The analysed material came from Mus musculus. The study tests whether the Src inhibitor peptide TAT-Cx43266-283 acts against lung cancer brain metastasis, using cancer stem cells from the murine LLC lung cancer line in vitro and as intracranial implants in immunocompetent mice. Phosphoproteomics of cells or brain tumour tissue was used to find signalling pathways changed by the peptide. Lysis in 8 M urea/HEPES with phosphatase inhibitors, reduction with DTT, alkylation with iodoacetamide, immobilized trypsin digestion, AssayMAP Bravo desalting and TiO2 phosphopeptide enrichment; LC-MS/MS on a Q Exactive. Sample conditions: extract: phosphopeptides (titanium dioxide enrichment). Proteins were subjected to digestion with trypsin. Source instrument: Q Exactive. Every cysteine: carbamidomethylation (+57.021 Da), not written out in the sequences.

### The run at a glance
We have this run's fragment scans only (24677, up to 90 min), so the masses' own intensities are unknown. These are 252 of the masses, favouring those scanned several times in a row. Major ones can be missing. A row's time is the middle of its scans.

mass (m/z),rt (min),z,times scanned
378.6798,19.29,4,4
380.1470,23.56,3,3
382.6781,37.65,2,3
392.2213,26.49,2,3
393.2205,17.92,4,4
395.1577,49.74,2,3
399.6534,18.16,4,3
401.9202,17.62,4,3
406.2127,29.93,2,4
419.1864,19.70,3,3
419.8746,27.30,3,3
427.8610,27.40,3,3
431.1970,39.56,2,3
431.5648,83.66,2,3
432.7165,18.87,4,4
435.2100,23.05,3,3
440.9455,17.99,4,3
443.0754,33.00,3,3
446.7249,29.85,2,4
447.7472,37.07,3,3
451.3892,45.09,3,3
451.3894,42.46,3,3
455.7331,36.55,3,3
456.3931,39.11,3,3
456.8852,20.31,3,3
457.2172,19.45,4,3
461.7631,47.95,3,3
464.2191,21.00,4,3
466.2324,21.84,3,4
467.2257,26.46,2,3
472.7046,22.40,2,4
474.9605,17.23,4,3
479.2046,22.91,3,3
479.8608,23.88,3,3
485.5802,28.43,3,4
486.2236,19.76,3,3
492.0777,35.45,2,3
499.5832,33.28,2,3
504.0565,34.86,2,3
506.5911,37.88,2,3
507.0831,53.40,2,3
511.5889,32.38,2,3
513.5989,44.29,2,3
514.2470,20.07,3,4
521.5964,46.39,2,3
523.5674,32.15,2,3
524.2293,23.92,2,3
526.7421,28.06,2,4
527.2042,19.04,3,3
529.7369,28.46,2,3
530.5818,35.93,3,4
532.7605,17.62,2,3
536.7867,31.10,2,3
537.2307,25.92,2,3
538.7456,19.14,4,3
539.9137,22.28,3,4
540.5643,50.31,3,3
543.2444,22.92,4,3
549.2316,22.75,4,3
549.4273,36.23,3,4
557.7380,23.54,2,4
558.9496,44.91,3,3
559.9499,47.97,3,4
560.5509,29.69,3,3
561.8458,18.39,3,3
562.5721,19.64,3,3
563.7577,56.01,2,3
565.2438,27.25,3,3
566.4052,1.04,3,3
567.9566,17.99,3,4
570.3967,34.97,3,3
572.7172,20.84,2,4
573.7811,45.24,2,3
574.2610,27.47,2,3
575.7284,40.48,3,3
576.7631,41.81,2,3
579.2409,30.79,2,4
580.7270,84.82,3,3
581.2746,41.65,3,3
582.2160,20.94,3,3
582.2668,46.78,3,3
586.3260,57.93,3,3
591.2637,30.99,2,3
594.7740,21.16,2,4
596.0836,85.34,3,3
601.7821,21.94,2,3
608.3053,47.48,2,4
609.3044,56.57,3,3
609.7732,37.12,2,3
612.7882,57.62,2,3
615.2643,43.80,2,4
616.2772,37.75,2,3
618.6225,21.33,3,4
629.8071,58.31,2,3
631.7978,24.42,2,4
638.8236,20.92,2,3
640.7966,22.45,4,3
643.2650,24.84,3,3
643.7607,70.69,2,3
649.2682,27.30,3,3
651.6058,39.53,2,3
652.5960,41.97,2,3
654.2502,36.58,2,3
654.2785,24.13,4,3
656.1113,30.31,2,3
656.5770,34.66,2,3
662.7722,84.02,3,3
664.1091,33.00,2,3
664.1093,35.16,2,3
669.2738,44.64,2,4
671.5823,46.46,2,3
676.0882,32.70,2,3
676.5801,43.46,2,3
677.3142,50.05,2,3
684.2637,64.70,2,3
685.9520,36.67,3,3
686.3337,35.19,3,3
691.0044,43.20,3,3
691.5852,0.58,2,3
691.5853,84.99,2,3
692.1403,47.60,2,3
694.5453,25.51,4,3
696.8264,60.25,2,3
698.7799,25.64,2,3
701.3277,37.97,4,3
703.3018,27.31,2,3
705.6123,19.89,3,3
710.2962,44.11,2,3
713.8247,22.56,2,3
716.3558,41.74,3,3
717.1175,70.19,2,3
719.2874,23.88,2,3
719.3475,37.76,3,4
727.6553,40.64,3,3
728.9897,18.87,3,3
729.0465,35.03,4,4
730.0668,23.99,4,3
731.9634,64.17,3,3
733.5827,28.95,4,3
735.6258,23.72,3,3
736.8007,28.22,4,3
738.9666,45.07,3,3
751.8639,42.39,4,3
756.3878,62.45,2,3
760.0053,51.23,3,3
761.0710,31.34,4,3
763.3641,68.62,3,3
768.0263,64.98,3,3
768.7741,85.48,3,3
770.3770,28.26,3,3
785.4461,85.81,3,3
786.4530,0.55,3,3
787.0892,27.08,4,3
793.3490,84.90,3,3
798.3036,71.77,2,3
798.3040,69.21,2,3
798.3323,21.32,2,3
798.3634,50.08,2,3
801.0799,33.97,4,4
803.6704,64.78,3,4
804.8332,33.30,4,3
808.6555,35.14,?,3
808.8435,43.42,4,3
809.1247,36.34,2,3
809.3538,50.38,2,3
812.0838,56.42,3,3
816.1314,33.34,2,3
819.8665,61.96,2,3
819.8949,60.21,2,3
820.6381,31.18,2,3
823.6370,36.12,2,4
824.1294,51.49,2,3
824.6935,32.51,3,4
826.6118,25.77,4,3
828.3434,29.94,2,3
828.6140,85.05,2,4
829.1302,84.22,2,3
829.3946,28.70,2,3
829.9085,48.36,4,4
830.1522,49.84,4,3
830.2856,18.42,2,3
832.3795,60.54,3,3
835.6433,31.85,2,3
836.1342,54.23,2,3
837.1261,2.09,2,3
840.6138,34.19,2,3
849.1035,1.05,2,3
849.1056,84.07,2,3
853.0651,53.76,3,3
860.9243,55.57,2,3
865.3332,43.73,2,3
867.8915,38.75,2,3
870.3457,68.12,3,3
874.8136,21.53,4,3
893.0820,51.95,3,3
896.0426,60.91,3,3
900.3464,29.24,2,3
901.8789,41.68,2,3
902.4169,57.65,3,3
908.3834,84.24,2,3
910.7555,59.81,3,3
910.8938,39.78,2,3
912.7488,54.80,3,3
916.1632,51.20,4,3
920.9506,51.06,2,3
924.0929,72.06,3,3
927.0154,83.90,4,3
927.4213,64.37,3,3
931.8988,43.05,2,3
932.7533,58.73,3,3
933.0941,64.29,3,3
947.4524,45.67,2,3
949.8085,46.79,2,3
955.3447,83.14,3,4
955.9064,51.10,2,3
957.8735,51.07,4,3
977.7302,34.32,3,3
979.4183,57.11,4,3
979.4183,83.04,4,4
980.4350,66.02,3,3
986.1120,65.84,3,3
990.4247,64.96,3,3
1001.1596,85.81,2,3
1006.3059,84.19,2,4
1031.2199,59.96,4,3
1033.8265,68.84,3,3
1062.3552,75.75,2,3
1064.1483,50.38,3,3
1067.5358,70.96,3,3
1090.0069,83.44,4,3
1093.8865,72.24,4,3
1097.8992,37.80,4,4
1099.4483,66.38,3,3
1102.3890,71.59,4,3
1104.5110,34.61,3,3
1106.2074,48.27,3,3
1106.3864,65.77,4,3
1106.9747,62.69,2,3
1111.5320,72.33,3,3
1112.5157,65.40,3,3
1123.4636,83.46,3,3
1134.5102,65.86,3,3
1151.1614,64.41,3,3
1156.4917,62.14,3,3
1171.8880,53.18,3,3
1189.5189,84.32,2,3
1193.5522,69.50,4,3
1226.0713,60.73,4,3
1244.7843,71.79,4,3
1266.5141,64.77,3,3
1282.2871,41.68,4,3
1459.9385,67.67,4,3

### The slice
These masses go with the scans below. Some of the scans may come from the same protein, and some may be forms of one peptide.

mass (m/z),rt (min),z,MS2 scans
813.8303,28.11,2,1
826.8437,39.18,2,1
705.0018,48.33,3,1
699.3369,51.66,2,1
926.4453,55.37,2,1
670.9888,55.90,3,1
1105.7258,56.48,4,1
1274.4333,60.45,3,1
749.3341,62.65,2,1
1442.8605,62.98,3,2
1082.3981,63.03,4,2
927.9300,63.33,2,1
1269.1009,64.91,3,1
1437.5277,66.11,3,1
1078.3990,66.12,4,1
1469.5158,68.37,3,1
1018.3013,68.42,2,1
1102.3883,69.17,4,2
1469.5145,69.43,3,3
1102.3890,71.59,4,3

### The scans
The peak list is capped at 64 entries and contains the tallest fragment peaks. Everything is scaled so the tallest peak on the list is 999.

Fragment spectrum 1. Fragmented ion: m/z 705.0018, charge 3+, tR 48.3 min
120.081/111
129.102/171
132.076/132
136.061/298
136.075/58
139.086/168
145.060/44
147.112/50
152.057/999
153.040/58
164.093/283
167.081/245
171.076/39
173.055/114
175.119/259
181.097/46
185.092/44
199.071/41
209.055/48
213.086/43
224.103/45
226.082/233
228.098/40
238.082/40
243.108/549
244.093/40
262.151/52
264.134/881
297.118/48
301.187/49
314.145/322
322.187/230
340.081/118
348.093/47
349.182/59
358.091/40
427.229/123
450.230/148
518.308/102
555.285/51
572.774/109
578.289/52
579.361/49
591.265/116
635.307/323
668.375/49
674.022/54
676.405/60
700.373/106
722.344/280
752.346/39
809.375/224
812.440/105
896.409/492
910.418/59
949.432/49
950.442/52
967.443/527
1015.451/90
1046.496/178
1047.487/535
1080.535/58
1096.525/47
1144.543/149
Assigned peaks:
  175.119 y1 +R
  262.151 y2 +S
  349.182 y3 +S
  450.230 y4 +T
  578.289 y5 +Q
  635.307 y6 +G
  722.344 y7 +S
  809.375 y8 +S
  896.409 y9 +S
  967.443 y10 +A
  1080.535 y11 +I
  243.108 b2 +NQ
  314.145 b3 +A
  427.229 b4 +I
  555.285 b5 +Q
  668.375 b6 +I
  949.432 y10-H2O
  226.082 b2-NH3
  297.118 b3-NH3
  1015.451 b9-H2O
  950.442 y10-H2O M+1
Best hit: NQAIQIS[Phospho]PTIASSSGQTSSR
Match confidence: very high, 98%
Protein: Pyrin and HIN domain-containing protein 1-like (Ifi214, Q504N7) (or a close relative)

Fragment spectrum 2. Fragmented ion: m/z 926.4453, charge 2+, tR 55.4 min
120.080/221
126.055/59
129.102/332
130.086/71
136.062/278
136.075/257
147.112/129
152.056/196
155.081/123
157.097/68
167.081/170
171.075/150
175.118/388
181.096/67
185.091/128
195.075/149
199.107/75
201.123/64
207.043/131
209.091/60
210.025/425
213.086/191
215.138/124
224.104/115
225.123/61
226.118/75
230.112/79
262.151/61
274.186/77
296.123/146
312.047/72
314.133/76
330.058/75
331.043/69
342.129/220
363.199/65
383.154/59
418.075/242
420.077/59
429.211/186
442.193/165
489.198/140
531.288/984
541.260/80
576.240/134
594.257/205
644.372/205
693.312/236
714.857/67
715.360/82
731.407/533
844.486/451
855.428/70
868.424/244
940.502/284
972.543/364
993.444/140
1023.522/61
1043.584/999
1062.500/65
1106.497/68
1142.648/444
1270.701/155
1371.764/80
Assigned peaks:
  175.118 y1 +R
  262.151 y2 +S
  531.288 y5 +PTA
  644.372 y6 +L
  731.407 y7 +S
  844.486 y8 +L
  972.543 y9 +Q
  1043.584 y10 +A
  1142.648 y11 +V
  1270.701 y12 +Q
  1371.764 y13 +T
  171.075 b2-H3PO4
  383.154 b4-H3PO4
  181.096 internal PT-H2O
  185.091 internal PD-CO
  199.107 internal PT
  201.123 internal LS
  213.086 internal PD
  230.112 internal TQ
  296.123 internal PDT-H2O
  314.133 internal PDT
  442.193 internal PDTQ
  541.260 internal PDTQV
Best hit: ST[Phospho]PDTQVAQLSLPTASR
Match confidence: low, 55%
Other possibilities: S[Phospho]TPDTQVAQLSLPTASR (low, 40%)
Positional isomers that this scan does not fully resolve.
Protein: Pyrin and HIN domain-containing protein 1-like (Ifi214, Q504N7) (or a close relative)

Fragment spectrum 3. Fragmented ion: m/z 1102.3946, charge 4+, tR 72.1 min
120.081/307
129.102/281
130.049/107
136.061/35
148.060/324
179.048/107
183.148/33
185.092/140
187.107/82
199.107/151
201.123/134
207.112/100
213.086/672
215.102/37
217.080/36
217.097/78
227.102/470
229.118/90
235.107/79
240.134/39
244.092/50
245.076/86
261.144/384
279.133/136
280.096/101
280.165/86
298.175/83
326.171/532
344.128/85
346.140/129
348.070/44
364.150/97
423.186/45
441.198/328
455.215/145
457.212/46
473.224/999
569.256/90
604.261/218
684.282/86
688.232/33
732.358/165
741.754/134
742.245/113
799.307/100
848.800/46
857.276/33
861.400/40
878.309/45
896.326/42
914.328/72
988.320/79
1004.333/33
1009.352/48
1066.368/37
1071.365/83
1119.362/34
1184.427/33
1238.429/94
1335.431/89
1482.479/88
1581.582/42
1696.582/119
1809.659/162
Assigned peaks:
  148.060 y1 +E
  261.144 y2 +L
  473.224 y4 +PD
  604.261 y5 +M
  732.358 y6 +K
  861.400 y7 +E
  235.107 b2 +FS
  364.150 b3 +E
  878.309 b7
  1009.352 b8 +M
  1066.368 b9 +G
  1238.429 b11 +GD
  1482.479 b13 +ED
  741.754 b13 2+
  1581.582 b14 +V
  1696.582 b15 +D
  848.800 b15 2+
  1809.659 b16 +L
  130.049 y1-H2O
  455.215 y4-H2O
  217.097 b2-H2O
  346.140 b3-H2O
  896.326 b16-H2O 2+
  207.112 a2
  185.092 internal PD-CO
  187.107 internal DV-CO
  201.123 internal DL-CO
  213.086 internal PD
  215.102 internal DV
  217.080 internal SE
  229.118 internal DL
  244.092 internal QD
  245.076 internal DE
  326.171 internal PDL
  344.128 internal MPD
  457.212 internal MPDL
  120.081 imm. F
Best hit: FSEMMDHMGGDEDVDLP[Oxidation]EVDGADDDS[Phospho]QDS[Phospho]DDEKMPDLE
Match confidence: moderate, 70%
Other possibilities: FSEMMDHMGGDEDVDLPEVDGADDDS[Phospho]QDS[Phospho]DDEKM[Oxidation]PDLE (very low, 20%)
Positional isomers that this scan does not fully resolve.
Protein: Prostaglandin E synthase 3 (Ptges3, Q9R0Q7)

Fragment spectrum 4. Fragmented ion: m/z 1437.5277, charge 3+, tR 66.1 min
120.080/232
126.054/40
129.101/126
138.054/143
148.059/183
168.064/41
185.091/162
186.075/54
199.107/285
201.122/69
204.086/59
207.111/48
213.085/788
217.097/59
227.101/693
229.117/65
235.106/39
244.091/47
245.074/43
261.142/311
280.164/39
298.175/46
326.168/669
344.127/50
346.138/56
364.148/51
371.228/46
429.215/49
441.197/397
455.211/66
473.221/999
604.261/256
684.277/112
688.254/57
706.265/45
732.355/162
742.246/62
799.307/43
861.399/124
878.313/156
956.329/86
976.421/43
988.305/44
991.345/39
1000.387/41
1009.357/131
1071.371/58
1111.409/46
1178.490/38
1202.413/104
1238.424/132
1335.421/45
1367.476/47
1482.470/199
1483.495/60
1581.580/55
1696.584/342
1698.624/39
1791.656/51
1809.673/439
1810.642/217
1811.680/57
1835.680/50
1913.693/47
Assigned peaks:
  148.059 y1 +E
  261.142 y2 +L
  473.221 y4 +PD
  604.261 y5 +M
  732.355 y6 +K
  861.399 y7 +E
  976.421 y8 +D
  1178.490 y10 +SD
  235.106 b2 +FS
  364.148 b3 +E
  878.313 b7
  1009.357 b8 +M
  1238.424 b11 +GGD
  1367.476 b12 +E
  1482.470 b13 +D
  1581.580 b14 +V
  1696.584 b15 +D
  1809.673 b16 +L
  455.211 y4-H2O
  1835.680 y16-H3PO4
  217.097 b2-H2O
  346.138 b3-H2O
  991.345 b8-H2O
  1791.656 b16-H2O
  207.111 a2
  185.091 internal PD-CO
  199.107 internal PE-CO
  201.122 internal DL-CO
  213.085 internal PD
  227.101 internal PE
  229.117 internal DL
  244.091 internal QD
  245.074 internal DE
  326.168 internal DLP
  344.127 internal MPD
  441.197 internal PEVD
  120.080 imm. F
Best hit: FSEMMDHMGGDEDVDLPEVDGADDDS[Phospho]QDSDDEKMPDLE
Match confidence: moderate, 70%
Other possibilities: FSEMMDHMGGDEDVDLPEVDGADDDSQDS[Phospho]DDEKMPDLE (very low, 25%)
Positional isomers that this scan does not fully resolve.
Protein: Prostaglandin E synthase 3 (Ptges3, Q9R0Q7)

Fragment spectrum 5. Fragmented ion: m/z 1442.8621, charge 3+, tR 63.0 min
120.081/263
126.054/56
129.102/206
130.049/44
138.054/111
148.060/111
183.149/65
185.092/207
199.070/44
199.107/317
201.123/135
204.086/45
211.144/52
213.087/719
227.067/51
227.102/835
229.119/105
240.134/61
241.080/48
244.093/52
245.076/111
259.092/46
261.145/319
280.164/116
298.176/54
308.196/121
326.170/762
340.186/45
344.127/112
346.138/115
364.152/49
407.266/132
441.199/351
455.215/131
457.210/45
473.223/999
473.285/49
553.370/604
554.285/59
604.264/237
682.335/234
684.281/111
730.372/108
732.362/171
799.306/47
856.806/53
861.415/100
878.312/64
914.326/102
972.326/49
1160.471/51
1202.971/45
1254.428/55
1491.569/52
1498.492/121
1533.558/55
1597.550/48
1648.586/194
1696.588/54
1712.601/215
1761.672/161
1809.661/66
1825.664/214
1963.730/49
Assigned peaks:
  148.060 y1 +E
  261.145 y2 +L
  473.223 y4 +PD
  604.264 y5 +M
  732.362 y6 +K
  861.415 y7 +E
  364.152 b3 +FSE
  878.312 b7
  1254.428 b11
  1498.492 b13 +ED
  1597.550 b14 +V
  1712.601 b15 +D
  856.806 b15 2+
  1825.664 b16 +L
  130.049 y1-H2O
  455.215 y4-H2O
  1160.471 y10-H3PO4
  1963.730 y18-H3PO4
  346.138 b3-H2O
  1533.558 b14-CH4SO
  1648.586 b15-CH4SO
  1761.672 b16-CH4SO
  244.093 internal DGA
  326.170 internal DLP
  340.186 internal LPE
  344.127 internal MPD
  441.199 internal PEVD
  457.210 internal MPDL
  120.081 imm. F
Best hit: FSEMMDHM[Oxidation]GGDEDVDLPEVDGADDDSQDS[Phospho]DDEKMPDLE
Match confidence: moderate, 80%
Other possibilities: FSEMMDHM[Oxidation]GGDEDVDLPEVDGADDDS[Phospho]QDSDDEKMPDLE (very low, 10%)
Positional isomers that this scan does not fully resolve.
Protein: Prostaglandin E synthase 3 (Ptges3, Q9R0Q7)

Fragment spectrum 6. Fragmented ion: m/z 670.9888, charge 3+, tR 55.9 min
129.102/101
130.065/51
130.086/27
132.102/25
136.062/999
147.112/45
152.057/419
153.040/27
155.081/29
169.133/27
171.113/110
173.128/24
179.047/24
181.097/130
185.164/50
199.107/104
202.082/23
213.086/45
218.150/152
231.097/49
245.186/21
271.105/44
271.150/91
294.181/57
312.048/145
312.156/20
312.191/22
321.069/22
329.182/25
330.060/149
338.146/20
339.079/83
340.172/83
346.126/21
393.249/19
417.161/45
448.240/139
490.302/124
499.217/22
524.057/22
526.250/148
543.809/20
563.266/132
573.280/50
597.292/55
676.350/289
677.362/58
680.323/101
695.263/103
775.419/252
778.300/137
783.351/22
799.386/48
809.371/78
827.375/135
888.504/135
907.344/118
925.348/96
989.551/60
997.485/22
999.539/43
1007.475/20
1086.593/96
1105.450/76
Assigned peaks:
  147.112 y1 +K
  218.150 y2 +A
  448.240 y4 +TE
  563.266 y5 +D
  676.350 y6 +L
  775.419 y7 +V
  888.504 y8 +L
  989.551 y9 +T
  1086.593 y10 +P
  543.809 y10 2+
  271.150 b2 +RN
  695.263 b5 +S[Phospho]WA
  925.348 b7 +TE
  129.102 y1-H2O
  130.086 y1-NH3
  329.182 y3-H2O
  340.172 b3-H3PO4
  526.250 b4-H3PO4
  597.292 b5-H3PO4
  778.300 b6-H2O
  827.375 b7-H3PO4
  907.344 b7-H2O
  1105.450 b9-H2O
  171.113 internal PT-CO
  181.097 internal PT-H2O
  199.107 internal PT
  213.086 internal TE-H2O
  231.097 internal TE
  294.181 internal PTL-H2O
  312.191 internal PTL
  346.126 internal DTE
  417.161 internal DTEA
Best hit: RNS[Phospho]WATEPTLVLDTEAK
Match confidence: very high, 99%
Protein: Apolipoprotein B receptor (Apobr, Q8VBT6)

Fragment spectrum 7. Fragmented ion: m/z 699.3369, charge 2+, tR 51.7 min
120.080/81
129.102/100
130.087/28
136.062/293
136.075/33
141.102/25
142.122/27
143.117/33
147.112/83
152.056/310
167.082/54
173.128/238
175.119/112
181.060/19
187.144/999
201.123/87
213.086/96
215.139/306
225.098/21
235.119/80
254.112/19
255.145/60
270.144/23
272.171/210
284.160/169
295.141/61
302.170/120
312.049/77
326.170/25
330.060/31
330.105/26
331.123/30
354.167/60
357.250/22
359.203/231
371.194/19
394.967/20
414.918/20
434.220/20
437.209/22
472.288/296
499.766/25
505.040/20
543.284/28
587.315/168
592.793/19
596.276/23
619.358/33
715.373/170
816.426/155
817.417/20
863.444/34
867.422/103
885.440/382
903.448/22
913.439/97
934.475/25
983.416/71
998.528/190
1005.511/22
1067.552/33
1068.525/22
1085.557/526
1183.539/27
Assigned peaks:
  175.119 y1 +R
  272.171 y2 +P
  359.203 y3 +S
  472.288 y4 +L
  587.315 y5 +D
  715.373 y6 +Q
  816.426 y7 +T
  983.416 y8 +S[Phospho]
  1183.539 y10 +SI
  215.139 b2 +TL
  302.170 b3 +S
  255.145 y2-NH3
  885.440 y8-H3PO4
  998.528 y9-H3PO4
  499.766 y9-H3PO4 2+
  1085.557 y10-H3PO4
  543.284 y10-H3PO4 2+
  284.160 b3-H2O
  187.144 a2
  173.128 internal LS-CO
  201.123 internal LS
Best hit: TLSIS[Phospho]TQDLSPR
Match confidence: very high, 99%
Protein: Kinesin light chain 3 (Klc3, Q91W40)

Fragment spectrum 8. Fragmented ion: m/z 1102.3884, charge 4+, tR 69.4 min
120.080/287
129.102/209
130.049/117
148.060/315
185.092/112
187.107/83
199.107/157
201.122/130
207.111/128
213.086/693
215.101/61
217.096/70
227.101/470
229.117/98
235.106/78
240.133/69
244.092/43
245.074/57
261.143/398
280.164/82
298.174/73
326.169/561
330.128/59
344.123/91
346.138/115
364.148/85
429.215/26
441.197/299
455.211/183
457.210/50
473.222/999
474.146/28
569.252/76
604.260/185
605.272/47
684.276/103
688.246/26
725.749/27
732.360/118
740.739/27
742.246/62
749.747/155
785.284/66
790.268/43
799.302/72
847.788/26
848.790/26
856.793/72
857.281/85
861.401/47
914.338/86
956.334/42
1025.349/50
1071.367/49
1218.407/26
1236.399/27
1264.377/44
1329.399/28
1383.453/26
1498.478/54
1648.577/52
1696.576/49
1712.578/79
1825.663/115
Assigned peaks:
  148.060 y1 +E
  261.143 y2 +L
  473.222 y4 +PD
  604.260 y5 +M
  732.360 y6 +K
  861.401 y7 +E
  235.106 b2 +FS
  364.148 b3 +E
  1025.349 b8
  1383.453 b12
  1498.478 b13 +D
  749.747 b13 2+
  1712.578 b15 +VD
  856.793 b15 2+
  1825.663 b16 +L
  130.049 y1-H2O
  455.211 y4-H2O
  217.096 b2-H2O
  346.138 b3-H2O
  1236.399 b11-H2O
  740.739 b13-H2O 2+
  790.268 b14-H2O 2+
  1648.577 b15-CH4SO
  847.788 b15-H2O 2+
  207.111 a2
  185.092 internal PD-CO
  187.107 internal DV-CO
  199.107 internal PE-CO
  201.122 internal DL-CO
  213.086 internal PD
  215.101 internal DV
  227.101 internal PE
  229.117 internal DL
  244.092 internal QD
  245.074 internal DE
  326.169 internal DLP
  330.128 internal DVD
  344.123 internal MPD
  441.197 internal PEVD
  457.210 internal MPDL
  569.252 internal PEVDGA
  120.080 imm. F
Best hit: FSEMMDHM[Oxidation]GGDEDVDLPEVDGADDDS[Phospho]QDS[Phospho]DDEKMPDLE
Match confidence: low, 40%
Other possibilities: FSEMM[Oxidation]DHMGGDEDVDLPEVDGADDDS[Phospho]QDS[Phospho]DDEKMPDLE (very low, 30%); FSEM[Oxidation]MDHMGGDEDVDLPEVDGADDDS[Phospho]QDS[Phospho]DDEKMPDLE (very low, 15%)
Positional isomers that this scan does not fully resolve.
Protein: Prostaglandin E synthase 3 (Ptges3, Q9R0Q7)

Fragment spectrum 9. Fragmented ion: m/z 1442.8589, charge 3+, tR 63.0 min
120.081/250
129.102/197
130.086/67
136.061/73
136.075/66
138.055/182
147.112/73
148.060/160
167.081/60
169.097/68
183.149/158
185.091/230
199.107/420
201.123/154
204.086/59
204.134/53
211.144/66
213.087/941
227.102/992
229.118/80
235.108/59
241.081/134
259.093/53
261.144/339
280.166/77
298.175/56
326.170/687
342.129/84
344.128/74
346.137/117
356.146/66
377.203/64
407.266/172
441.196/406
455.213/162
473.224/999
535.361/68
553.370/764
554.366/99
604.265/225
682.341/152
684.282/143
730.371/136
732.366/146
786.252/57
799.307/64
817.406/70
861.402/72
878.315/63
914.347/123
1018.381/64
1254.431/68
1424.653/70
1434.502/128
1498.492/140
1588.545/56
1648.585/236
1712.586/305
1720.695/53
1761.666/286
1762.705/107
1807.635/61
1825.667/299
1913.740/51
Assigned peaks:
  148.060 y1 +E
  261.144 y2 +L
  473.224 y4 +PD
  604.265 y5 +M
  732.366 y6 +K
  861.402 y7 +E
  235.108 b2 +FS
  878.315 b7
  1254.431 b11
  1498.492 b13 +ED
  1712.586 b15 +VD
  1825.667 b16 +L
  455.213 y4-H2O
  346.137 b3-H2O
  1018.381 b9-CH4SO
  1434.502 b13-CH4SO
  1648.585 b15-CH4SO
  1761.666 b16-CH4SO
  326.170 internal DLP
  344.128 internal MPD
  441.196 internal PEVD
  120.081 imm. F
Best hit: FSEMMDHM[Oxidation]GGDEDVDLPEVDGADDDSQDS[Phospho]DDEKMPDLE
Match confidence: moderate, 70%
Other possibilities: FSEMMDHM[Oxidation]GGDEDVDLPEVDGADDDS[Phospho]QDSDDEKMPDLE (very low, 20%)
Positional isomers that this scan does not fully resolve.
Protein: Prostaglandin E synthase 3 (Ptges3, Q9R0Q7)

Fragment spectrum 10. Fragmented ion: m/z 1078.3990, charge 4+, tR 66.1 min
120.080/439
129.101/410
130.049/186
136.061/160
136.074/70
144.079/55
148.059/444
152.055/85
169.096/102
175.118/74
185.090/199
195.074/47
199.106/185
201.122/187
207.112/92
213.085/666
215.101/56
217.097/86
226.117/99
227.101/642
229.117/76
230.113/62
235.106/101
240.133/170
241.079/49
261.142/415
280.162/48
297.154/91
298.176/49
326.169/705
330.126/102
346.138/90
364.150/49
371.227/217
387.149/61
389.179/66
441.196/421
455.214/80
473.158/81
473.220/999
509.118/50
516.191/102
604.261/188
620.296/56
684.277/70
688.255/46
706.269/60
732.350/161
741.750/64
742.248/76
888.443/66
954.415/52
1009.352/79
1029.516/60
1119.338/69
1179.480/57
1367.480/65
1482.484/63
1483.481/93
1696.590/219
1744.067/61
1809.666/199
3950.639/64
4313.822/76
Assigned peaks:
  148.059 y1 +E
  261.142 y2 +L
  473.220 y4 +PD
  604.261 y5 +M
  732.350 y6 +K
  235.106 b2 +FS
  364.150 b3 +E
  1009.352 b8
  1367.480 b12
  1482.484 b13 +D
  741.750 b13 2+
  1696.590 b15 +VD
  1809.666 b16 +L
  130.049 y1-H2O
  455.214 y4-H2O
  217.097 b2-H2O
  346.138 b3-H2O
  207.112 a2
  326.169 internal DLP
  330.126 internal DVD
  441.196 internal PEVD
  120.080 imm. F
  742.248 b13 2+ M+1
  1483.481 b13 M+1
Best hit: FSEMMDHMGGDEDVDLPEVDGADDDSQDS[Phospho]DDEKMPDLE
Match confidence: low, 60%
Other possibilities: FSEMMDHMGGDEDVDLPEVDGADDDS[Phospho]QDSDDEKMPDLE (very low, 30%)
Positional isomers that this scan does not fully resolve.
Protein: Prostaglandin E synthase 3 (Ptges3, Q9R0Q7)

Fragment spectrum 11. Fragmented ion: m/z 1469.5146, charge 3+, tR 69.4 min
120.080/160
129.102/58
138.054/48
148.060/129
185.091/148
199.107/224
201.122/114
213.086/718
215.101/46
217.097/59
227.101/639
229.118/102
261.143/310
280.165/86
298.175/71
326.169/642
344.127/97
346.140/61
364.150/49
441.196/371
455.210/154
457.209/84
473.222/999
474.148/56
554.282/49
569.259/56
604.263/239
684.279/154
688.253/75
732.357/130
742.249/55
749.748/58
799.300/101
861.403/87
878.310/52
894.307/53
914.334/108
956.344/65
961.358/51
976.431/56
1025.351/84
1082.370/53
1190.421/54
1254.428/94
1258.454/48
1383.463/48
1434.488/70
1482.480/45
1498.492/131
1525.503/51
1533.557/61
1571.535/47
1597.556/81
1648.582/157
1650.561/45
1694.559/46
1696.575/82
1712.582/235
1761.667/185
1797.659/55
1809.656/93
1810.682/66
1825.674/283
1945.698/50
Assigned peaks:
  148.060 y1 +E
  261.143 y2 +L
  473.222 y4 +PD
  604.263 y5 +M
  732.357 y6 +K
  861.403 y7 +E
  976.431 y8 +D
  1258.454 y10 +S[Phospho]D
  364.150 b3 +FSE
  894.307 b7
  1025.351 b8 +M
  1082.370 b9 +G
  1254.428 b11 +GD
  1383.463 b12 +E
  1498.492 b13 +D
  749.748 b13 2+
  1597.556 b14 +V
  1712.582 b15 +D
  1825.674 b16 +L
  455.210 y4-H2O
  217.097 b2-H2O
  346.140 b3-H2O
  961.358 b8-CH4SO
  1190.421 b11-CH4SO
  1434.488 b13-CH4SO
  1533.557 b14-CH4SO
  1648.582 b15-CH4SO
  1694.559 b15-H2O
  1761.667 b16-CH4SO
  185.091 internal PD-CO
  199.107 internal PE-CO
  201.122 internal DL-CO
  213.086 internal PD
  215.101 internal DV
  227.101 internal PE
  229.118 internal DL
  326.169 internal DLP
  344.127 internal MPD
  441.196 internal PEVD
  457.209 internal MPDL
  569.259 internal PEVDGA
  120.080 imm. F
Best hit: FSEMM[Oxidation]DHMGGDEDVDLPEVDGADDDS[Phospho]QDS[Phospho]DDEKMPDLE
Match confidence: low, 40%
Other possibilities: FSEM[Oxidation]MDHMGGDEDVDLPEVDGADDDS[Phospho]QDS[Phospho]DDEKMPDLE (very low, 25%); FSEMMDHM[Oxidation]GGDEDVDLPEVDGADDDS[Phospho]QDS[Phospho]DDEKMPDLE (very low, 25%)
Positional isomers that this scan does not fully resolve.
Protein: Prostaglandin E synthase 3 (Ptges3, Q9R0Q7)

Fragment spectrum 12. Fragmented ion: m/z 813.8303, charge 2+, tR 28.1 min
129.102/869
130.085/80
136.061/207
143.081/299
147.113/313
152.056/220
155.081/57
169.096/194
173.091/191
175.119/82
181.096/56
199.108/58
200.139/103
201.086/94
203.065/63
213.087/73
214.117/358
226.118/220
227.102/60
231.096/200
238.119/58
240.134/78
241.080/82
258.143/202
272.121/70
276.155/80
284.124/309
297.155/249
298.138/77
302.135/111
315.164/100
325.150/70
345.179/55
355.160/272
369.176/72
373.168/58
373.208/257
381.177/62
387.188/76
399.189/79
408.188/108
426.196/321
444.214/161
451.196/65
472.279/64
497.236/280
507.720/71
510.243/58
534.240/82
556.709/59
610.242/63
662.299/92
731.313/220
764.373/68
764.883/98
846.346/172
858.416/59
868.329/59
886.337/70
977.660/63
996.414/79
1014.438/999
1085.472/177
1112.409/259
Assigned peaks:
  147.113 y1 +K
  276.155 y2 +E
  534.240 y4 +EE
  662.299 y6 +GA
  1112.409 y10
  556.709 y10 2+
  143.081 b2 +AA
  214.117 b3 +A
  315.164 b4 +T
  444.214 b5 +E
  129.102 y1-H2O
  130.085 y1-NH3
  258.143 y2-H2O
  387.188 y3-H2O
  731.313 y7-H3PO4
  846.346 y8-H3PO4
  1014.438 y10-H3PO4
  507.720 y10-H3PO4 2+
  1085.472 y11-H3PO4
  297.155 b4-H2O
  426.196 b5-H2O
  497.236 b6-H2O
  155.081 internal AT-H2O
  169.096 internal AP
  173.091 internal AT
  201.086 internal EA
  213.087 internal TE-H2O
  231.096 internal TE
  240.134 internal APA
  284.124 internal PAD
  298.138 internal EAP
  302.135 internal ATE
  355.160 internal APAD
  369.176 internal EAPA
  373.168 internal AATE
  399.189 internal TEAP
Best hit: AAATEAPADS[Phospho]GAEEEK
Match confidence: very high, 99%
Protein: Histone-lysine N-methyltransferase, H3 lysine-79 specific (Dot1l, H9LAN6)

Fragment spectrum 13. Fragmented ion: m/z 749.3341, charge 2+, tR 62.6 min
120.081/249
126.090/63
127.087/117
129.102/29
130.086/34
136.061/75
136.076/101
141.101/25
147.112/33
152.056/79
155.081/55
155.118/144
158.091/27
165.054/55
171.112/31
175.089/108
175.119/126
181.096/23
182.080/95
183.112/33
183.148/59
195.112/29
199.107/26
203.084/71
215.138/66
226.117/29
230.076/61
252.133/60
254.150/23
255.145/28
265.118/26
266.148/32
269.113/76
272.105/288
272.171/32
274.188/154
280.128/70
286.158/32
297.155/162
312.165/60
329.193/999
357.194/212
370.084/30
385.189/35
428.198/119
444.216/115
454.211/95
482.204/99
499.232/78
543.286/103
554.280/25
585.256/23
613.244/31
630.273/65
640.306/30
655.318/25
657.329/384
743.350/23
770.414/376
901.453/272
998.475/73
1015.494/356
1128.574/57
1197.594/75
Assigned peaks:
  175.119 y1 +R
  272.171 y2 +P
  329.193 y3 +G
  444.216 y4 +D
  543.286 y5 +V
  657.329 y6 +N
  770.414 y7 +L
  901.453 y8 +M
  1015.494 y9 +N
  1128.574 y10 +L
  203.084 b2 +AM
  370.084 b3 +S[Phospho]
  158.091 y1-NH3
  255.145 y2-NH3
  312.165 y3-NH3
  640.306 y6-NH3
  998.475 y9-NH3
  1197.594 y11-H3PO4
  272.105 b3-H3PO4
  385.189 b4-H3PO4
  499.232 b5-H3PO4
  630.273 b6-H3PO4
  743.350 b7-H3PO4
  175.089 a2
  127.087 internal GP-CO
  155.081 internal GP
Best hit: AMS[Phospho]LNMLNVDGPR
Match confidence: very high, 99%
Protein: Kinesin light chain 3 (Klc3, Q91W40)

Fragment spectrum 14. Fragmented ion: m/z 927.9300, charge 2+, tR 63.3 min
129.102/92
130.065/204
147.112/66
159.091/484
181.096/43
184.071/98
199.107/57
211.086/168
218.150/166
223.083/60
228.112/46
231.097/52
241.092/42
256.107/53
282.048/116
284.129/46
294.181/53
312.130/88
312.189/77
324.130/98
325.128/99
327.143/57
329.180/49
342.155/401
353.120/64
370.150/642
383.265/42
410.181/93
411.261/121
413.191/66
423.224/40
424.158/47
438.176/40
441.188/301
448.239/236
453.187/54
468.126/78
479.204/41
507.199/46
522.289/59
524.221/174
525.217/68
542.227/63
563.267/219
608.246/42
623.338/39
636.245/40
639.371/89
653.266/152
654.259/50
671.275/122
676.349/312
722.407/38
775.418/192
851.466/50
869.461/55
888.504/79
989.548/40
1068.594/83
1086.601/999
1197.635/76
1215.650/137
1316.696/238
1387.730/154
Relative to scan 6, this peptide measures about 156.10 Da lighter. Shared peaks include scan 6's y2, y4, y5, y6, y7, y8, y9 and y10.
Assigned peaks:
  147.112 y1 +K
  218.150 y2 +A
  448.239 y4 +TE
  563.267 y5 +D
  676.349 y6 +L
  775.418 y7 +V
  888.504 y8 +L
  989.548 y9 +T
  1086.601 y10 +P
  1215.650 y11 +E
  1316.696 y12 +T
  1387.730 y13 +A
  282.048 b2 +NS[Phospho]
  468.126 b3 +W
  129.102 y1-H2O
  329.180 y3-H2O
  1068.594 y10-H2O
  1197.635 y11-H2O
  184.071 b2-H3PO4
  370.150 b3-H3PO4
  441.188 b4-H3PO4
  671.275 b6-H3PO4
  181.096 internal PT-H2O
  199.107 internal PT
  231.097 internal TE
  294.181 internal PTL-H2O
  312.189 internal PTL
  411.261 internal PTLV
  639.371 internal PTLVLD
  159.091 imm. W
Best hit: NS[Phospho]WATEPTLVLDTEAK
Match confidence: very high, 99%
Protein: Apolipoprotein B receptor (Apobr, Q8VBT6)

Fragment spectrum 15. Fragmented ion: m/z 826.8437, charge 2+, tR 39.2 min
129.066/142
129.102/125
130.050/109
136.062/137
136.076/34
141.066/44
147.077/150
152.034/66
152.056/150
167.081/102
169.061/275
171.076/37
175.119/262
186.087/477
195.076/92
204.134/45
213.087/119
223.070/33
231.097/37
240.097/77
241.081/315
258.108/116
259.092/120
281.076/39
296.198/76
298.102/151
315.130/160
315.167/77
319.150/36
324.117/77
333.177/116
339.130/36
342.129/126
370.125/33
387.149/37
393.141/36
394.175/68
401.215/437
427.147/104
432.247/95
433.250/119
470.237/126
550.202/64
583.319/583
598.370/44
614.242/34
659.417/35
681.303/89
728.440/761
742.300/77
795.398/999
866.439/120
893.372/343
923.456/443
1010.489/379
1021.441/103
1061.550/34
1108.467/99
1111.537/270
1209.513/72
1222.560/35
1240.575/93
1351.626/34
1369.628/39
Assigned peaks:
  175.119 y1 +R
  401.215 y3 +PE
  681.303 y5 +LS[Phospho]
  893.372 y7 +PD
  1021.441 y9 +GA
  1108.467 y10 +S
  1209.513 y11 +T
  186.087 b2 +GQ
  315.130 b3 +E
  470.237 y4-H3PO4
  550.202 y4-H2O
  583.319 y5-H3PO4
  795.398 y7-H3PO4
  866.439 y8-H3PO4
  923.456 y9-H3PO4
  1010.489 y10-H3PO4
  1111.537 y11-H3PO4
  1240.575 y12-H3PO4
  1369.628 y13-H3PO4
  169.061 b2-NH3
  298.102 b3-NH3
  427.147 b4-NH3
  614.242 b6-H2O
  742.300 b8-H2O
  129.066 internal GA
  213.087 internal PD
  231.097 internal ET
  240.097 internal QE-H2O
  241.081 internal EE-H2O
  258.108 internal QE
  259.092 internal EE
  387.149 internal QEE
Best hit: GQEETSGAPDLS[Phospho]PER
Match confidence: very high, 99%
Protein: Apolipoprotein B receptor (Apobr, Q8VBT6)

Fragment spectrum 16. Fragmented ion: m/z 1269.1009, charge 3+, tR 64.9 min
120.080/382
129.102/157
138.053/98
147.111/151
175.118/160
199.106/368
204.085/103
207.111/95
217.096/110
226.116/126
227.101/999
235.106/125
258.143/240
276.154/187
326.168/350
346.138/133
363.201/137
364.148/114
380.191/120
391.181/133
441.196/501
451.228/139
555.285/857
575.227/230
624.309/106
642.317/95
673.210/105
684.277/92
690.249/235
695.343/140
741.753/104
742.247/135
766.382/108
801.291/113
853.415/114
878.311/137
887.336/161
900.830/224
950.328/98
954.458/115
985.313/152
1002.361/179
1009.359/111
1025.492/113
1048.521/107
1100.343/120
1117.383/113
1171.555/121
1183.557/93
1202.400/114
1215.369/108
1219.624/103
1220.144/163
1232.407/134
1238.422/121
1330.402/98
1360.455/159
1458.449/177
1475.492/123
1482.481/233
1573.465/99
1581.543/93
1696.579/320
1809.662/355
Assigned peaks:
  147.111 y1 +K
  276.154 y2 +E
  391.181 y3 +D
  673.210 y5 +S[Phospho]D
  235.106 b2 +FS
  364.148 b3 +E
  878.311 b7
  1009.359 b8 +M
  1238.422 b11 +GGD
  1482.481 b13 +ED
  741.753 b13 2+
  1581.543 b14 +V
  1696.579 b15 +D
  1809.662 b16 +L
  129.102 y1-H2O
  258.143 y2-H2O
  575.227 y5-H3PO4
  690.249 y6-H3PO4
  985.313 y8-H3PO4
  1100.343 y9-H3PO4
  1215.369 y10-H3PO4
  1330.402 y11-H3PO4
  1458.449 y13-H3PO4
  1573.465 y14-H3PO4
  217.096 b2-H2O
  346.138 b3-H2O
  207.111 a2
  326.168 internal DLP
  441.196 internal PEVD
  120.080 imm. F
Best hit: FSEMMDHMGGDEDVDLPEVDGADDDS[Phospho]QDS[Phospho]DDEK
Match confidence: very high, 99%
Protein: Prostaglandin E synthase 3 (Ptges3, Q9R0Q7)

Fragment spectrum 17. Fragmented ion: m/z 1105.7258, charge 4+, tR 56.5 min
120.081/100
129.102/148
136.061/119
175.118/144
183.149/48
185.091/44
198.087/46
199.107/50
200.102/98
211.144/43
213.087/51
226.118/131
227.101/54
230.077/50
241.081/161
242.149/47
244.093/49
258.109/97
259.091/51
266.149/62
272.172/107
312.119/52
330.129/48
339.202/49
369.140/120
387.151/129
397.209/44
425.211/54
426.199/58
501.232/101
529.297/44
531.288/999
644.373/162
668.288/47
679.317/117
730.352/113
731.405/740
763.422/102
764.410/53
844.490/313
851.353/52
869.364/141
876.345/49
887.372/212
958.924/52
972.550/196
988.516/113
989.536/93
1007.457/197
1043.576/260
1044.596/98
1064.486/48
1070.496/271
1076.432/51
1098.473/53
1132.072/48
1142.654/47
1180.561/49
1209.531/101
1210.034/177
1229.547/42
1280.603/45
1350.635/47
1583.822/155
Assigned peaks:
  175.118 y1 +R
  531.288 y5
  266.149 y5 2+
  644.373 y6 +L
  731.405 y7 +S
  844.490 y8 +L
  972.550 y9 +Q
  1043.576 y10 +A
  1142.654 y11 +V
  1583.822 y15
  1229.547 y22 2+
  258.109 b2 +QE
  387.151 b3 +E
  887.372 b8
  1064.486 y19-NH3 2+
  1180.561 y22-H3PO4 2+
  1280.603 y24-H3PO4 2+
  241.081 b2-NH3
  369.140 b3-H2O
  869.364 b8-H2O
  183.149 internal LP-CO
  185.091 internal PS
  199.107 internal PT
  200.102 internal AQ
  211.144 internal LP
  213.087 internal PD
  226.118 internal QP
  227.101 internal EP
  242.149 internal QL
  244.093 internal NE
  259.091 internal EE
  501.232 internal PSTSQ
Best hit: QEEPSTSQPMSTTNEDAEPESGRS[Phospho]T[Phospho]PDTQVAQLSLPTASR
Match confidence: very low, 30%
Other possibilities: QEEPSTSQPMSTTNEDAEPES[Phospho]GRST[Phospho]PDTQVAQLSLPTASR (very low, 30%); QEEPSTSQPMSTTNEDAEPES[Phospho]GRS[Phospho]TPDTQVAQLSLPTASR (very low, 20%); something unlisted (very low, 20%)
Positional isomers that this scan does not fully resolve.
Protein: Pyrin and HIN domain-containing protein 1-like (Ifi214, Q504N7) (or a close relative)

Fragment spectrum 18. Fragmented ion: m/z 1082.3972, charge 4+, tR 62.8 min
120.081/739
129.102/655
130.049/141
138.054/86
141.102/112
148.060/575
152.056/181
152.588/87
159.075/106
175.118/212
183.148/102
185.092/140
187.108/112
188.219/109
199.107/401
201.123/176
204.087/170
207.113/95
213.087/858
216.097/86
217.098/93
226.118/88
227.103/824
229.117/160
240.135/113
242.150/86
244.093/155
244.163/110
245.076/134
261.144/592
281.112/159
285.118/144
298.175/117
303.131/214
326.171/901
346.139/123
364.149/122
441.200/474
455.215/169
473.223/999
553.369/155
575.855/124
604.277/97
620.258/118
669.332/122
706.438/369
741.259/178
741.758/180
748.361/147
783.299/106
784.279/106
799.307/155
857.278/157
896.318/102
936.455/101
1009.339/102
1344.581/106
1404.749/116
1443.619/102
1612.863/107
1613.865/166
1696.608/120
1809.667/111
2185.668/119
Compared with scan 16, this peptide measures about 521.28 Da heavier. Shared peaks include scan 16's b3, b8, b13 2+, b15 and b16.
Assigned peaks:
  148.060 y1 +E
  261.144 y2 +L
  473.223 y4 +PD
  620.258 y5 +M[Oxidation]
  748.361 y6 +K
  364.149 b3 +FSE
  741.259 b6 +MMD
  1009.339 b8 +HM
  741.758 b13 2+
  1696.608 b15 +VD
  1809.667 b16 +L
  130.049 y1-H2O
  455.215 y4-H2O
  217.098 b2-H2O
  346.139 b3-H2O
  207.113 a2
  244.093 internal DGA
  326.171 internal DLP
  441.200 internal PEVD
  120.081 imm. F
Best hit: FSEMMDHMGGDEDVDLPEVDGADDDSQDS[Phospho]DDEKM[Oxidation]PDLE
Match confidence: low, 60%
Other possibilities: FSEMMDHMGGDEDVDLPEVDGADDDS[Phospho]QDSDDEKM[Oxidation]PDLE (very low, 25%)
Positional isomers that this scan does not fully resolve.
Protein: Prostaglandin E synthase 3 (Ptges3, Q9R0Q7)

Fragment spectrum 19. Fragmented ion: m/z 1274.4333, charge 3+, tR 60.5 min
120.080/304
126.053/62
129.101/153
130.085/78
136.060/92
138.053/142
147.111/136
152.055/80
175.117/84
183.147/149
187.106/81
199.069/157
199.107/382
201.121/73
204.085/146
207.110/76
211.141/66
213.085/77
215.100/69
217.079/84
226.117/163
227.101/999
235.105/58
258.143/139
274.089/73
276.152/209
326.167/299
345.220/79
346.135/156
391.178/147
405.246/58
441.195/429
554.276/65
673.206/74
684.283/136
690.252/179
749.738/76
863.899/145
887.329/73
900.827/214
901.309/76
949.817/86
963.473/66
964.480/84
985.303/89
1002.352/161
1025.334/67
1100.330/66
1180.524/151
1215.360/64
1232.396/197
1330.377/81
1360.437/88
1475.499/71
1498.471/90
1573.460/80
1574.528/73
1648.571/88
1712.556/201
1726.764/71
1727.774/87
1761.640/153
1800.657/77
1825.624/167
Assigned peaks:
  147.111 y1 +K
  276.152 y2 +E
  391.178 y3 +D
  673.206 y5 +S[Phospho]D
  235.105 b2 +FS
  1025.334 b8
  1498.471 b13
  749.738 b13 2+
  1712.556 b15 +VD
  129.101 y1-H2O
  130.085 y1-NH3
  258.143 y2-H2O
  690.252 y6-H3PO4
  985.303 y8-H3PO4
  1100.330 y9-H3PO4
  1215.360 y10-H3PO4
  1330.377 y11-H3PO4
  1573.460 y14-H3PO4
  949.817 y17-H3PO4 2+
  346.135 b3-H2O
  1648.571 b15-CH4SO
  1761.640 b16-CH4SO
  207.110 a2
  326.167 internal DLP
  441.195 internal PEVD
  120.080 imm. F
Best hit: FSEMMDHM[Oxidation]GGDEDVDLPEVDGADDDS[Phospho]QDS[Phospho]DDEK
Match confidence: low, 40%
Other possibilities: FSEMM[Oxidation]DHMGGDEDVDLPEVDGADDDS[Phospho]QDS[Phospho]DDEK (very low, 30%); FSEM[Oxidation]MDHMGGDEDVDLPEVDGADDDS[Phospho]QDS[Phospho]DDEK (very low, 25%)
Positional isomers that this scan does not fully resolve.
Protein: Prostaglandin E synthase 3 (Ptges3, Q9R0Q7)

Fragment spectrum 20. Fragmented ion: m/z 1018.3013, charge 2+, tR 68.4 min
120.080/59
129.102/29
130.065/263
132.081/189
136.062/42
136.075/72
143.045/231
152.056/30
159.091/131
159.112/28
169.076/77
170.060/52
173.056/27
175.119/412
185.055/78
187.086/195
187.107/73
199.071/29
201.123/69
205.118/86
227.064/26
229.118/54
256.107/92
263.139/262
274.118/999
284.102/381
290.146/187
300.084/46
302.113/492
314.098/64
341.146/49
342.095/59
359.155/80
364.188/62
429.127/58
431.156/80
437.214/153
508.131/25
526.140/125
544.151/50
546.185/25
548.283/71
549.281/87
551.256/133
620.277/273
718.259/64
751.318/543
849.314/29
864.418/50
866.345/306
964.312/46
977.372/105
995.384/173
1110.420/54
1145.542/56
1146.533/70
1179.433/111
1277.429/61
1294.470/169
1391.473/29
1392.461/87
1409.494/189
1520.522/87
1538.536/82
Assigned peaks:
  175.119 y1 +R
  290.146 y2 +D
  437.214 y3 +F
  551.256 y4 +N
  718.259 y5 +S[Phospho]
  302.113 b2 +DW
  431.156 b3 +E
  546.185 b4 +D
  620.277 y5-H3PO4
  751.318 y6-H3PO4
  866.345 y7-H3PO4
  995.384 y8-H3PO4
  1110.420 y9-H3PO4
  284.102 b2-H2O
  274.118 a2
  120.080 imm. F
  159.091 imm. W
Best hit: DWEDDS[Phospho]DEDMS[Phospho]NFDR
Match confidence: very high, 98%
Protein: Prostaglandin E synthase 3 (Ptges3, Q9R0Q7)

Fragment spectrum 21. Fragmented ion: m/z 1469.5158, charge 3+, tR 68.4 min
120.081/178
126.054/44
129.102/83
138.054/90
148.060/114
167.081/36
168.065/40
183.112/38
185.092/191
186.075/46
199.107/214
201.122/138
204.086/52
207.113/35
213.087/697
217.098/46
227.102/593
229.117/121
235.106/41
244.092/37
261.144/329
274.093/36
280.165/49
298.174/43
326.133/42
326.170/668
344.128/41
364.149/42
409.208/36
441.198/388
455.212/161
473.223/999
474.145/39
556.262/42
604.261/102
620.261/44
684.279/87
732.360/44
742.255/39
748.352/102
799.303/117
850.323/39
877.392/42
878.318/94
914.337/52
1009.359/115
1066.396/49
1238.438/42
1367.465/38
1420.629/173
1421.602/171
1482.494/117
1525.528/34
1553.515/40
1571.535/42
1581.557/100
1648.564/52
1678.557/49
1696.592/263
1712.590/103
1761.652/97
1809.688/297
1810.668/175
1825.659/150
Compared with scan 16, this peptide measures about 601.24 Da heavier. Shared peaks include scan 16's b3, b7, b8, b11, b13, b14, b15 and b16. Shifted by that mass: that scan's y1 to 748.352 (y6 here), y2 to 877.392 (y7 here).
Assigned peaks:
  148.060 y1 +E
  261.144 y2 +L
  473.223 y4 +PD
  620.261 y5 +M[Oxidation]
  748.352 y6 +K
  877.392 y7 +E
  235.106 b2 +FS
  364.149 b3 +E
  878.318 b7
  1009.359 b8 +M
  1066.396 b9 +G
  1238.438 b11 +GD
  1367.465 b12 +E
  1482.494 b13 +D
  1581.557 b14 +V
  1696.592 b15 +D
  1809.688 b16 +L
  455.212 y4-H2O
  556.262 y5-CH4SO
  217.098 b2-H2O
  1678.557 b15-H2O
  207.113 a2
  850.323 a7
  244.092 internal DGA
  326.170 internal DLP
  441.198 internal PEVD
  120.081 imm. F
Best hit: FSEMMDHMGGDEDVDLPEVDGADDDS[Phospho]QDS[Phospho]DDEKM[Oxidation]PDLE
Match confidence: high, 90%
Protein: Prostaglandin E synthase 3 (Ptges3, Q9R0Q7)

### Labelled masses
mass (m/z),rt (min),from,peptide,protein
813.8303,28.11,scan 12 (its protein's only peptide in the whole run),AAATEAPADS[Phospho]GAEEEK,Dot1l (rests on one peptide)
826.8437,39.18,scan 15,GQEETSGAPDLS[Phospho]PER,Apobr
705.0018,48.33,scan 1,NQAIQIS[Phospho]PTIASSSGQTSSR,Ifi214 (or a close relative)
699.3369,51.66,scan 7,TLSIS[Phospho]TQDLSPR,Klc3
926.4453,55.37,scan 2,ST[Phospho]PDTQVAQLSLPTASR (site uncertain),Ifi214 (or a close relative)
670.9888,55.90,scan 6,RNS[Phospho]WATEPTLVLDTEAK,Apobr
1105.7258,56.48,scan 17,QEEPSTSQPMSTTNEDAEPESGRS[Phospho]T[Phospho]PDTQVAQLSLPTASR (site uncertain),Ifi214 (or a close relative)
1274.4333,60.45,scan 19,FSEMMDHM[Oxidation]GGDEDVDLPEVDGADDDS[Phospho]QDS[Phospho]DDEK (site uncertain),Ptges3
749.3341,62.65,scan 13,AMS[Phospho]LNMLNVDGPR,Klc3
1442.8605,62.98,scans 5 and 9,FSEMMDHM[Oxidation]GGDEDVDLPEVDGADDDSQDS[Phospho]DDEKMPDLE (site uncertain),Ptges3
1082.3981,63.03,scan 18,FSEMMDHMGGDEDVDLPEVDGADDDSQDS[Phospho]DDEKM[Oxidation]PDLE (site uncertain),Ptges3
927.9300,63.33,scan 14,NS[Phospho]WATEPTLVLDTEAK,Apobr
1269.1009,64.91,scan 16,FSEMMDHMGGDEDVDLPEVDGADDDS[Phospho]QDS[Phospho]DDEK,Ptges3
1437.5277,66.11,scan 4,FSEMMDHMGGDEDVDLPEVDGADDDS[Phospho]QDSDDEKMPDLE (site uncertain),Ptges3
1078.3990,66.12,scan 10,FSEMMDHMGGDEDVDLPEVDGADDDSQDS[Phospho]DDEKMPDLE (site uncertain),Ptges3
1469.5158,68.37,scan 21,FSEMMDHMGGDEDVDLPEVDGADDDS[Phospho]QDS[Phospho]DDEKM[Oxidation]PDLE,Ptges3
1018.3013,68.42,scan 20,DWEDDS[Phospho]DEDMS[Phospho]NFDR,Ptges3
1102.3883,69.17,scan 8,FSEMMDHM[Oxidation]GGDEDVDLPEVDGADDDS[Phospho]QDS[Phospho]DDEKMPDLE (site uncertain),Ptges3
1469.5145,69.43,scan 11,FSEMM[Oxidation]DHMGGDEDVDLPEVDGADDDS[Phospho]QDS[Phospho]DDEKMPDLE (site uncertain),Ptges3
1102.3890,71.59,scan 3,FSEMMDHMGGDEDVDLP[Oxidation]EVDGADDDS[Phospho]QDS[Phospho]DDEKMPDLE (site uncertain),Ptges3

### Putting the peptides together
- Scans 1, 2 and 17: 3 peptides of Pyrin and HIN domain-containing protein 1-like (Ifi214, Q504N7). These scans cover residues 105-144 and 146-165 of its 393 residues. Each could also come from a close relative.
- Scans 3, 4, 5, 8, 9, 10, 11, 16, 18, 19, 20 and 21: 3 peptides of Prostaglandin E synthase 3 (Ptges3, Q9R0Q7). These scans cover residues 108-160 of its 160 residues.
- Scans 6, 14 and 15: 3 peptides of Apolipoprotein B receptor (Apobr, Q8VBT6). These scans cover residues 396-412 and 473-487 of its 942 residues.
- Scans 7 and 13: 2 peptides of Kinesin light chain 3 (Klc3, Q91W40). These scans cover residues 465-477 and 497-508 of its 508 residues.